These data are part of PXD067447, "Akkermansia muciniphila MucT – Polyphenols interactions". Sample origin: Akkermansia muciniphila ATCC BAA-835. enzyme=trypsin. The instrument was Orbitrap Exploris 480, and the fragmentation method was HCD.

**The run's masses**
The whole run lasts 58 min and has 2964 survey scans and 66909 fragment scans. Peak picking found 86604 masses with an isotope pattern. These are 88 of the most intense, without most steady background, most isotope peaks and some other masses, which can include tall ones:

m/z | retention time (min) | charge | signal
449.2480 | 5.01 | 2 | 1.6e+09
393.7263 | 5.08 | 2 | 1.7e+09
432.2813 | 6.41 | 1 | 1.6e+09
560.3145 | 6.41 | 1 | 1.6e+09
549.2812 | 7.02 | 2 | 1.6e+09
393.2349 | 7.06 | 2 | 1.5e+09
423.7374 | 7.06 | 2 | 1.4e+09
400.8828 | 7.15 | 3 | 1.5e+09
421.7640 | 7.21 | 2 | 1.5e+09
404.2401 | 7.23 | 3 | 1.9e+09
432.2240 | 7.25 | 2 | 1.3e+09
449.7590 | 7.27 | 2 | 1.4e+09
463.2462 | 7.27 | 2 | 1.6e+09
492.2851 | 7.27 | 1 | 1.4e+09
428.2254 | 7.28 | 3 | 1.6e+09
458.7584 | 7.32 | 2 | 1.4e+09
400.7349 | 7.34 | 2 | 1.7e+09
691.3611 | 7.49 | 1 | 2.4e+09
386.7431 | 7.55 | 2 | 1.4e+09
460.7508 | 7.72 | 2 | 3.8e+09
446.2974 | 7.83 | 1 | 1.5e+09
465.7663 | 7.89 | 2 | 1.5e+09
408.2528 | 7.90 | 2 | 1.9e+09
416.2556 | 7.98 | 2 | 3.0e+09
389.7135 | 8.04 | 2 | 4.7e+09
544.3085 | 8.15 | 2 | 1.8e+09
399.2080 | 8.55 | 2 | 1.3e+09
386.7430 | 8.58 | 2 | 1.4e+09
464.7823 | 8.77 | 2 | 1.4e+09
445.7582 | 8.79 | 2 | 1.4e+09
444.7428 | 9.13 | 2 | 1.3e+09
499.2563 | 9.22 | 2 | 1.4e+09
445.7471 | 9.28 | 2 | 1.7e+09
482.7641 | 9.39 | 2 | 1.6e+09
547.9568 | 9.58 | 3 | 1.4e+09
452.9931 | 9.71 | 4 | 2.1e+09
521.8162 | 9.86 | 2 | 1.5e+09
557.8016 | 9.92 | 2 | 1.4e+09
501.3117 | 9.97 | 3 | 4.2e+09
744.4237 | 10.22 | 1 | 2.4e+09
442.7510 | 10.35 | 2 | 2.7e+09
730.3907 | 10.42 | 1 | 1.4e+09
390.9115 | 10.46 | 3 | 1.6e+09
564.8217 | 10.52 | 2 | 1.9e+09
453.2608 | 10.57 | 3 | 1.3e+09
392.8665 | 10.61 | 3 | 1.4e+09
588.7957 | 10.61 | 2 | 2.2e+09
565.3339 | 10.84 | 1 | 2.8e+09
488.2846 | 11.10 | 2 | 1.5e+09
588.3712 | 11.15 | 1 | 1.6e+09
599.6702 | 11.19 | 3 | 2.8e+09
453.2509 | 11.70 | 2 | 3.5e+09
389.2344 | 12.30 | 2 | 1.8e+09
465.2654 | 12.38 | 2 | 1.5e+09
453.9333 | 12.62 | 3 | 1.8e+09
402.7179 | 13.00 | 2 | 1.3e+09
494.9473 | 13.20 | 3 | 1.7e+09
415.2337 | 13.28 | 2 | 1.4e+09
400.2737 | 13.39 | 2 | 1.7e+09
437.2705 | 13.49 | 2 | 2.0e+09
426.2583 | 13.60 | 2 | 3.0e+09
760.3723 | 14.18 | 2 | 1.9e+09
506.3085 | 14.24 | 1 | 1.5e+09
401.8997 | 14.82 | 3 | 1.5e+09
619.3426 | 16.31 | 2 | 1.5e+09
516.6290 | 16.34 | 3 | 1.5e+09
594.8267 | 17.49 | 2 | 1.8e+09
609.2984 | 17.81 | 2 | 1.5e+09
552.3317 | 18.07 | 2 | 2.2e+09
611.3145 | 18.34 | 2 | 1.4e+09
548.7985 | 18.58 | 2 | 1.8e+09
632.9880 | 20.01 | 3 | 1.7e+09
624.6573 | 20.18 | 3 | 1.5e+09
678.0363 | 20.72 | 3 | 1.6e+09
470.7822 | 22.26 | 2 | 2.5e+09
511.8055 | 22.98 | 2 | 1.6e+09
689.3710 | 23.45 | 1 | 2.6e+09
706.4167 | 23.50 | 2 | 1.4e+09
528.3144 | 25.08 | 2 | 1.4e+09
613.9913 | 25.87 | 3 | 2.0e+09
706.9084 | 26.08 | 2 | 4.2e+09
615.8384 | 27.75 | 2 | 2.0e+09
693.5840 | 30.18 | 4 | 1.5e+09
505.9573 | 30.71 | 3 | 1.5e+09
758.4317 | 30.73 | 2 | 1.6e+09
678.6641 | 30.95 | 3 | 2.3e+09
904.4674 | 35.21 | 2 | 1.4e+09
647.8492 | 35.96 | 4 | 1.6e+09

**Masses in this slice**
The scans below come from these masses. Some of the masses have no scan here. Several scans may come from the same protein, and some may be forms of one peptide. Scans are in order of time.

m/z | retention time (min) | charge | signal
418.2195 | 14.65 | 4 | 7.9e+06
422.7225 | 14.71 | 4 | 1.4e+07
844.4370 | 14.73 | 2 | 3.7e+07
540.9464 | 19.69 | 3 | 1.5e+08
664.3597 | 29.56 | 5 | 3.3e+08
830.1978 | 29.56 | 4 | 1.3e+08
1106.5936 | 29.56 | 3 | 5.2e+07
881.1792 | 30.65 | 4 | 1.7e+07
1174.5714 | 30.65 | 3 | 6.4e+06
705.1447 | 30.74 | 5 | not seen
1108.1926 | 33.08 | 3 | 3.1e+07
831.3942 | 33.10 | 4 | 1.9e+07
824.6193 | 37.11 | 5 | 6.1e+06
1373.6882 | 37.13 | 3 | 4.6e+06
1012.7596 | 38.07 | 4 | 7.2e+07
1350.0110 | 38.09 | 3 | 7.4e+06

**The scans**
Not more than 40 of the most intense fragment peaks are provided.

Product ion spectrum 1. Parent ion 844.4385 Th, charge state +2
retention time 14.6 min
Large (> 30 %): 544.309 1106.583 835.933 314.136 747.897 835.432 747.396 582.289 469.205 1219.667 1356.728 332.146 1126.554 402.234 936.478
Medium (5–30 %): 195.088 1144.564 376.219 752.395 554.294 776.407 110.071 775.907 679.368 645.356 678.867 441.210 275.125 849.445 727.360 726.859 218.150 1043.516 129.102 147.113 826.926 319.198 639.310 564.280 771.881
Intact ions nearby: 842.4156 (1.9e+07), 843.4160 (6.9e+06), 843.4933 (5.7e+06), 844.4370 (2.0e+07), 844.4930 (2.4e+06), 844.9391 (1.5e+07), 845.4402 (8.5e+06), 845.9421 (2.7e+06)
Explained peaks:
imm(H) 110.071
y1-H2O 129.102
y1 147.113
b2 195.088
y2 218.150
internal HH 275.125
b3-H2O 314.136
y3 319.198
b3 332.146
y4 376.219
a4 441.210
b4 469.205
y6 544.309
a5 554.294
b5-H2O 564.280
b5 582.289
b6 639.310
y7 645.356
y14 2+ 678.867
y14 2+ iso1 679.368
b15-H2O 2+ 726.859
b15-H2O 2+ iso1 727.360
y15 2+ 747.396
y15 2+ iso1 747.897
b7 752.395
y16 2+ 775.907
y16 2+ iso1 776.407
prec-H2O 2+ 835.432
prec-H2O 2+ iso1 835.933
y9 849.445
y10 936.478
b10 1043.516
y12 1106.583
b11-H2O 1126.554
b11 1144.564
y13 1219.667
y14 1356.728
First choice: HGHHIGLSGFTPAGTAK
Confidence in the match: confident
From: Succinate CoA transferase (Amuc_0206, B2UMA1)

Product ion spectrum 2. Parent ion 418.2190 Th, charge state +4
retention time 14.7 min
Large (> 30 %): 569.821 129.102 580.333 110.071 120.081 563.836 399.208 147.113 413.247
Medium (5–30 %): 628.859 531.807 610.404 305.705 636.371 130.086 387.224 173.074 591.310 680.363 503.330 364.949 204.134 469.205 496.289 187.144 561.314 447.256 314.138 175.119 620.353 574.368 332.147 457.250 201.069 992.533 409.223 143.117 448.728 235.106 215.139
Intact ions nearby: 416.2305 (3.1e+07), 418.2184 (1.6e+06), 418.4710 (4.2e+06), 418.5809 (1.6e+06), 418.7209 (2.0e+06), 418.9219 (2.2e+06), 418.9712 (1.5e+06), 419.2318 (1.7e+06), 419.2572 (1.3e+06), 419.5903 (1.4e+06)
Explained peaks:
imm(H) 110.071
imm(F) 120.081
y1-H2O 129.102
y1-NH3 130.086
y1 147.113
b4 2+ 235.106
b3-H2O 314.138
b3 332.147
y5 447.256
b9 2+ 448.728
b4 469.205
First choice: HGHHIGLSGFT(-h2o)PAGTAK
Confidence in the match: doubtful
From: Succinate CoA transferase (Amuc_0206, B2UMA1), if the peptide is right

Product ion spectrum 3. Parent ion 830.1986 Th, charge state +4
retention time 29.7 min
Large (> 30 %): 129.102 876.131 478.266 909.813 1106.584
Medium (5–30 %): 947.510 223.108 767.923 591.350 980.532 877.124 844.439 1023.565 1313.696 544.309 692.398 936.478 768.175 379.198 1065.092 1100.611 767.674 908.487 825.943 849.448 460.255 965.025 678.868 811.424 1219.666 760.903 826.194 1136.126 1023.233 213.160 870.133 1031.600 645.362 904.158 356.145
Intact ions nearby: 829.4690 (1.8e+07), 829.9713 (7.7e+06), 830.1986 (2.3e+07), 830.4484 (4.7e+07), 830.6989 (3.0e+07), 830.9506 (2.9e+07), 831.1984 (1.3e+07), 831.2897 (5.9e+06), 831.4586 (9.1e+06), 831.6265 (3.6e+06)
Relative to scan 1, the neutral mass is about 1629.90 Da heavier. Shared peaks include scan 1's y6, y7, y9, y10, y12, y13 and y14 2+.
Explained peaks:
y1-H2O 129.102
internal VL 213.160
a2 223.108
internal PEE 356.145
b3 379.198
b4-H2O 460.255
b4 478.266
y6 544.309
b5 591.350
y7 645.362
y14 2+ 678.868
b6 692.398
y30 4+ 767.674
y30 4+ iso1 767.923
y30 4+ iso2 768.175
prec-NH3 4+ 825.943
prec-NH3 4+ iso1 826.194
y17 2+ 844.439
y9 849.448
y26 3+ 876.131
y18 2+ 908.487
y27 3+ 909.813
y10 936.478
y28 3+ 947.510
y19 2+ 965.025
y29 3+ 980.532
y30 3+ 1023.233
y30 3+ iso1 1023.565
y21 2+ 1065.092
y22 2+ 1100.611
y12 1106.584
y23 2+ 1136.126
y13 1219.666
y26 2+ 1313.696
First choice: SYKVLTPEEAASLIKHGHHIGLSGFTPAGTAK
Confidence in the match: confident
From: Succinate CoA transferase (Amuc_0206, B2UMA1)

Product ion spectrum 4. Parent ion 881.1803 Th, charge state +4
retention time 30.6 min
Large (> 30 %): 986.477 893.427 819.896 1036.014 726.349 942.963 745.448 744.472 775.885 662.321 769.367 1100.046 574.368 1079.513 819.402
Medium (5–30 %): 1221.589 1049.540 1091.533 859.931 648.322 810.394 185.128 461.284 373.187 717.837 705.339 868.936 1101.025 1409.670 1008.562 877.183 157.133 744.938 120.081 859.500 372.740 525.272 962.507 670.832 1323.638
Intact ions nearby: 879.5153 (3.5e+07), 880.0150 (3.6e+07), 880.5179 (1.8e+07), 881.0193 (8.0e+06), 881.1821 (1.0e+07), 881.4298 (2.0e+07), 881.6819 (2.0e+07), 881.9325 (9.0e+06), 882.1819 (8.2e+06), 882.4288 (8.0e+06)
Explained peaks:
imm(F) 120.081
a2 157.133
b2 185.128
y7 2+ 372.740
internal PFQ 373.187
y4 461.284
y10 2+ 525.272
y5 574.368
b12 2+ 662.321
y14 2+ 705.339
b13-NH3 2+ 717.837
b13 2+ 726.349
y7 744.472
y16 2+ 769.367
b14 2+ 775.885
b15-H2O 2+ 810.394
b15 2+ 819.402
y17 2+ 819.896
y8 859.500
b16-H2O 2+ 859.931
b16 2+ 868.936
y18 2+ 893.427
y19 2+ 942.963
y9 962.507
y20 2+ 986.477
y21 2+ 1036.014
y10 1049.540
b10 1079.513
b21-H2O 2+ 1091.533
y22 2+ 1100.046
y12 1221.589
b12 1323.638
y14 1409.670
First choice: IAEAEHEKGNPFQVSVFTGASTGDSCDGILSRAK
Confidence in the match: confident
From: Succinate CoA transferase (Amuc_0206, B2UMA1)

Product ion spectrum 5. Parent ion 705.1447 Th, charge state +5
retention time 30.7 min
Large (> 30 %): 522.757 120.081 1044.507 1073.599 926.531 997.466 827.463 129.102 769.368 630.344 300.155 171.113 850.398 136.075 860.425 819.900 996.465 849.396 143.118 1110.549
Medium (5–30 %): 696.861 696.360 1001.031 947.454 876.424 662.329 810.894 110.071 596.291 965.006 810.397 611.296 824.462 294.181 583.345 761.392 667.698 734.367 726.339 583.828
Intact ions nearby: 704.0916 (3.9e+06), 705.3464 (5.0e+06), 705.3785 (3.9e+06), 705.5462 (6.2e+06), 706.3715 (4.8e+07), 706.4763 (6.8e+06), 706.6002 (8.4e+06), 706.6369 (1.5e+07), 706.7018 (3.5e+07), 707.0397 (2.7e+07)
The same neutral mass as scan 4, in a different charge state and at about the same time. Recurring here: scan 4's b12 2+, b13 2+, y16 2+ and y17 2+.
Explained peaks:
imm(H) 110.071
imm(F) 120.081
y1-H2O 129.102
y12 2+ 611.296
b12 2+ 662.329
b13 2+ 726.339
y16 2+ 769.368
b15-H2O 2+ 810.397
b15-NH3 2+ 810.894
y17 2+ 819.900
b16-NH3 2+ 860.425
b9-H2O 947.454
First choice: IAEAEHEKGNPFQVSVFTGASTGDSCDGILSRAK
Confidence in the match: tentative
From: Succinate CoA transferase (Amuc_0206, B2UMA1), if the peptide is right

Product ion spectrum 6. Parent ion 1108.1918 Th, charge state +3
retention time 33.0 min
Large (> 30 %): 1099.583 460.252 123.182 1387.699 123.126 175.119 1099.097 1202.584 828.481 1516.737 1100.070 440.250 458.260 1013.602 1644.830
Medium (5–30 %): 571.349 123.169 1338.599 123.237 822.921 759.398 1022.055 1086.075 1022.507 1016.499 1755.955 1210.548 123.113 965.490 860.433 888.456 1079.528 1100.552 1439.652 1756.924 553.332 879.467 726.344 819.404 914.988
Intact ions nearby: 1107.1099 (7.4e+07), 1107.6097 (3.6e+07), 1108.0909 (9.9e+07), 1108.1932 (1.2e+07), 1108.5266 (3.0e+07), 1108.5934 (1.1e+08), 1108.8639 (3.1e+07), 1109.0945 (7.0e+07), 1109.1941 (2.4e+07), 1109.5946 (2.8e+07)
Against scan 4, the neutral mass is about 199.14 Da lighter. Shared peaks include scan 4's b10, b13 2+ and b15 2+. Shifted by that mass: that scan's y14 to 1210.548 (y12 here).
Explained peaks:
y1 175.119
b13 2+ 726.344
b15 2+ 819.404
b16-NH3 2+ 860.433
b9 965.490
b10 1079.528
b21 2+ 1100.552
y12 1210.548
y14 1338.599
y15 1439.652
First choice: IAEAEHEKGNPFQVSVFTGASTGDSCDGILSR
Confidence in the match: fairly confident
From: Succinate CoA transferase (Amuc_0206, B2UMA1)
Probably mixed in: TALTAIKEGKWQEALDAVDR/2 at m/z 1108.09, with b5 458.260, y4 460.252, b6 571.349, b8 828.481, b10 1013.602, y9 1016.499, y10 1202.584, y12 1387.699

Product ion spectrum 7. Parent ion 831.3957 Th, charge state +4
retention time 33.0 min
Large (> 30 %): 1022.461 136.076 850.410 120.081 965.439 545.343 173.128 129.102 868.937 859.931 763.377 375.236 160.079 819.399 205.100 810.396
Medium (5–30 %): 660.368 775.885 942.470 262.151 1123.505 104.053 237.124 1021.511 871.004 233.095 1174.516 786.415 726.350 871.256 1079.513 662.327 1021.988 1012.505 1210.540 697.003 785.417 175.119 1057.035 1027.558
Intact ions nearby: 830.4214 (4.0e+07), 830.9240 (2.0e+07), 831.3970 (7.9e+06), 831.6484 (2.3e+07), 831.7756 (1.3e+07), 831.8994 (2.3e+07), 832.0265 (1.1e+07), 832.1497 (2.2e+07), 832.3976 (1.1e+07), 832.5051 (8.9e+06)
Same neutral mass as scan 6, in a different charge state and at about the same time. Recurring here: that scan's b10, b13 2+, b15 2+, y1 and y12.
Explained peaks:
imm(F) 120.081
y1 175.119
y2 262.151
y3 375.236
y5 545.343
y6 660.368
b12 2+ 662.327
b13 2+ 726.350
y7 763.377
b14 2+ 775.885
b15-H2O 2+ 810.396
b15 2+ 819.399
y8 850.410
b16-H2O 2+ 859.931
b16 2+ 868.937
b17 2+ 942.470
y9 965.439
b19-H2O 2+ 1012.505
b19 2+ 1021.511
y10 1022.461
b20 2+ 1057.035
b10 1079.513
y11 1123.505
y12 1210.540
First choice: IAEAEHEKGNPFQVSVFTGASTGDSCDGILSR
Confidence in the match: confident
From: Succinate CoA transferase (Amuc_0206, B2UMA1)

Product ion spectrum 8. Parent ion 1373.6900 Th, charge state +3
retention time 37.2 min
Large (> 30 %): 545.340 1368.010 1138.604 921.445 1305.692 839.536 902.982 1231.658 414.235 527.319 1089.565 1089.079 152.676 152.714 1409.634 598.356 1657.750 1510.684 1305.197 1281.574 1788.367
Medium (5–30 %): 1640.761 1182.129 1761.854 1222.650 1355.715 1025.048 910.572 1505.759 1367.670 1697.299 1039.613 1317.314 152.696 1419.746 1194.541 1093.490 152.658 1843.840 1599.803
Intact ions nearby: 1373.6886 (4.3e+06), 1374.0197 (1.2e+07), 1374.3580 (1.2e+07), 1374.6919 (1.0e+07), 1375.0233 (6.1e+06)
Explained peaks:
b5 414.235
b6 527.319
y5 545.340
b7 598.356
b9 839.536
b18 2+ 902.982
b10 910.572
y8 921.445
b20 2+ 1025.048
b11 1039.613
b21 2+ 1089.079
y10 1093.490
b22 2+ 1138.604
b23 2+ 1182.129
y11 1194.541
b24 2+ 1231.658
y12 1281.574
b25 2+ 1305.197
b25 2+ iso1 1305.692
b26 2+ 1355.715
prec-NH3 3+ 1368.010
y14 1409.634
b28 2+ 1419.746
y15 1510.684
b32 2+ 1599.803
y31 2+ 1640.761
y16 1657.750
y32 2+ 1697.299
y34-NH3 2+ 1788.367
y18 1843.840
First choice: AVTAALAKIAEAEHEKGNPFQVSVFTGASTGDSC(pam)DGILSR
Confidence in the match: leaning
From: Succinate CoA transferase (Amuc_0206, B2UMA1), if the peptide is right

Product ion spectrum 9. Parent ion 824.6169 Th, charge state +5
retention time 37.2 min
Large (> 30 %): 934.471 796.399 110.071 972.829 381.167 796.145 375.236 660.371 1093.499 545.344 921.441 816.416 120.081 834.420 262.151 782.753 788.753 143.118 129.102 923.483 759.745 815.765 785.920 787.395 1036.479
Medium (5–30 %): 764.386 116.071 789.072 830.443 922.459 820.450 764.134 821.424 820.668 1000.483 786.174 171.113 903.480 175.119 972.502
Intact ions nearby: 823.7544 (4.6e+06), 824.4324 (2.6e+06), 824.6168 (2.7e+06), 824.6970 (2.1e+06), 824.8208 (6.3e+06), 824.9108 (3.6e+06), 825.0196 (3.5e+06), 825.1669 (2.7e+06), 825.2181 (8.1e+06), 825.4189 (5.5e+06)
Explained peaks:
imm(H) 110.071
imm(F) 120.081
a2 143.118
b2 171.113
y1 175.119
y2 262.151
y3 375.236
y5 545.344
y6 660.371
y7-H2O 816.416
y7 834.420
y8 921.441
y9 1036.479
y10 1093.499
First choice: AVTAALAKIAEAEHEKGNPFQVSVFTGASTGDSC(pam)DGILSR
Confidence in the match: tentative
From: Succinate CoA transferase (Amuc_0206, B2UMA1), if the peptide is right

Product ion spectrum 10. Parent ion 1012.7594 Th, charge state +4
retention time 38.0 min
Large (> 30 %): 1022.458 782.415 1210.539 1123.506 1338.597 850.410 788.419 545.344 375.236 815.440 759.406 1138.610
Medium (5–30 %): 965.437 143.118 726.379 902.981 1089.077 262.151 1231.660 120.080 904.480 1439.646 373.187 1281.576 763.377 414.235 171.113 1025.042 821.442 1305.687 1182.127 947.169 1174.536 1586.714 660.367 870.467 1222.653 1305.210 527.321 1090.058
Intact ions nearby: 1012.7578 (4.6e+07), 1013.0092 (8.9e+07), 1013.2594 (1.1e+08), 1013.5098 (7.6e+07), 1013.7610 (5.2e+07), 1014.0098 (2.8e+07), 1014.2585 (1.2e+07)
Relative to scan 7, this peptide measures about 725.45 Da heavier. Shared peaks include that scan's y5, y6, y7, y8, y9, y10, y11 and y12. Shifted by that mass, divided by the ion's charge: scan 7's b12 2+ to 1025.042 (b20 2+ here), b13 2+ to 1089.077 (b21 2+ here), b14 2+ to 1138.610 (b22 2+ here), b15 2+ to 1182.127 (b23 2+ here), b16 2+ to 1231.660 (b24 2+ here).
Explained peaks:
imm(F) 120.080
a2 143.118
b2 171.113
y2 262.151
y7-H2O 2+ 373.187
y3 375.236
b5 414.235
b6 527.321
y5 545.344
y6 660.367
b21 3+ 726.379
b22 3+ 759.406
y7 763.377
b23 3+ 788.419
b24 3+ 821.442
y8 850.410
b25 3+ 870.467
b18 2+ 902.981
y9 965.437
y10 1022.458
b20 2+ 1025.042
b21 2+ 1089.077
y11 1123.506
b22 2+ 1138.610
b23 2+ 1182.127
y12 1210.539
b24 2+ 1231.660
y13 1281.576
y14 1338.597
y15 1439.646
y16 1586.714
First choice: AVTAALAKIAEAEHEKGNPFQVSVFTGASTGDSCDGILSR
Confidence in the match: confident
From: Succinate CoA transferase (Amuc_0206, B2UMA1)

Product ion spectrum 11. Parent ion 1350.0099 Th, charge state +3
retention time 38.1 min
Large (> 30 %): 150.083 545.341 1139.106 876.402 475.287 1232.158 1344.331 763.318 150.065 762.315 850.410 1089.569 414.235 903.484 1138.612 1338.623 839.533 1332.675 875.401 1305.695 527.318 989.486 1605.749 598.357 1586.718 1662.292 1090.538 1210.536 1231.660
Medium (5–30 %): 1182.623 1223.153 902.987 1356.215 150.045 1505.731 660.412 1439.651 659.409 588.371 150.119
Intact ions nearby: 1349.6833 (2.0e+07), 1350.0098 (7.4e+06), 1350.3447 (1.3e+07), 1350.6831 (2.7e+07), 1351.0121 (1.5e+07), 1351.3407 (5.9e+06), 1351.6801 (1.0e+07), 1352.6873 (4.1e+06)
Same neutral mass as scan 10, in a different charge state and at about the same time. Recurring here: scan 10's b18 2+, b22 2+, b24 2+, y5, y8, y12, y15 and y16.
Explained peaks:
b5 414.235
b6 527.318
y5 545.341
b7 598.357
b9 839.533
y8 850.410
b18 2+ 902.987
b18 2+ iso1 903.484
b22 2+ 1138.612
b22 2+ iso1 1139.106
y12 1210.536
b24-NH3 2+ 1223.153
b24 2+ 1231.660
b24 2+ iso1 1232.158
prec-NH3 3+ 1344.331
y15 1439.651
y16 1586.718
First choice: AVTAALAKIAEAEHEKGNPFQVSVFTGASTGDSCDGILSR
Confidence in the match: fairly confident
From: Succinate CoA transferase (Amuc_0206, B2UMA1)

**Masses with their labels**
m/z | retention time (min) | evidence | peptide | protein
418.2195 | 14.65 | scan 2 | HGHHIGLSGFT(-h2o)PAGTAK (only a guess) | Succinate CoA transferase (B2UMA1), if the peptide is right
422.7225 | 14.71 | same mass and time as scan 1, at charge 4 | HGHHIGLSGFTPAGTAK | Succinate CoA transferase (B2UMA1)
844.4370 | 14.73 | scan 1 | HGHHIGLSGFTPAGTAK | Succinate CoA transferase (B2UMA1)
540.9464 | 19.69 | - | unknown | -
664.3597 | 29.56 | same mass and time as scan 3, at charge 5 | SYKVLTPEEAASLIKHGHHIGLSGFTPAGTAK | Succinate CoA transferase (B2UMA1)
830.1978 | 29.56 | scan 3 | SYKVLTPEEAASLIKHGHHIGLSGFTPAGTAK | Succinate CoA transferase (B2UMA1)
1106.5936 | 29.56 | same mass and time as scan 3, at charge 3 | SYKVLTPEEAASLIKHGHHIGLSGFTPAGTAK | Succinate CoA transferase (B2UMA1)
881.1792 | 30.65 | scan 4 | IAEAEHEKGNPFQVSVFTGASTGDSCDGILSRAK | Succinate CoA transferase (B2UMA1)
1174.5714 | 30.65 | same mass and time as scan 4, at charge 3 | IAEAEHEKGNPFQVSVFTGASTGDSCDGILSRAK | Succinate CoA transferase (B2UMA1)
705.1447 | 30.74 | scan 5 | IAEAEHEKGNPFQVSVFTGASTGDSCDGILSRAK (uncertain) | Succinate CoA transferase (B2UMA1), if the peptide is right
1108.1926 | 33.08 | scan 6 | IAEAEHEKGNPFQVSVFTGASTGDSCDGILSR | Succinate CoA transferase (B2UMA1)
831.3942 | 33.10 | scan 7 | IAEAEHEKGNPFQVSVFTGASTGDSCDGILSR | Succinate CoA transferase (B2UMA1)
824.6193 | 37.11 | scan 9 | AVTAALAKIAEAEHEKGNPFQVSVFTGASTGDSC(pam)DGILSR (only a guess) | Succinate CoA transferase (B2UMA1), if the peptide is right
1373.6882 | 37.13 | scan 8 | AVTAALAKIAEAEHEKGNPFQVSVFTGASTGDSC(pam)DGILSR (uncertain) | Succinate CoA transferase (B2UMA1), if the peptide is right
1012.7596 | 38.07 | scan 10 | AVTAALAKIAEAEHEKGNPFQVSVFTGASTGDSCDGILSR | Succinate CoA transferase (B2UMA1)
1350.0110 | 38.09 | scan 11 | AVTAALAKIAEAEHEKGNPFQVSVFTGASTGDSCDGILSR | Succinate CoA transferase (B2UMA1)

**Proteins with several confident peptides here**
- Scans 1, 3, 4, 6, 7, 10 and 11: 5 peptides of Succinate CoA transferase (Amuc_0206, B2UMA1). These scans cover residues 2-75 of its 498 residues. Scans 2, 5, 8 and 9 may belong here too.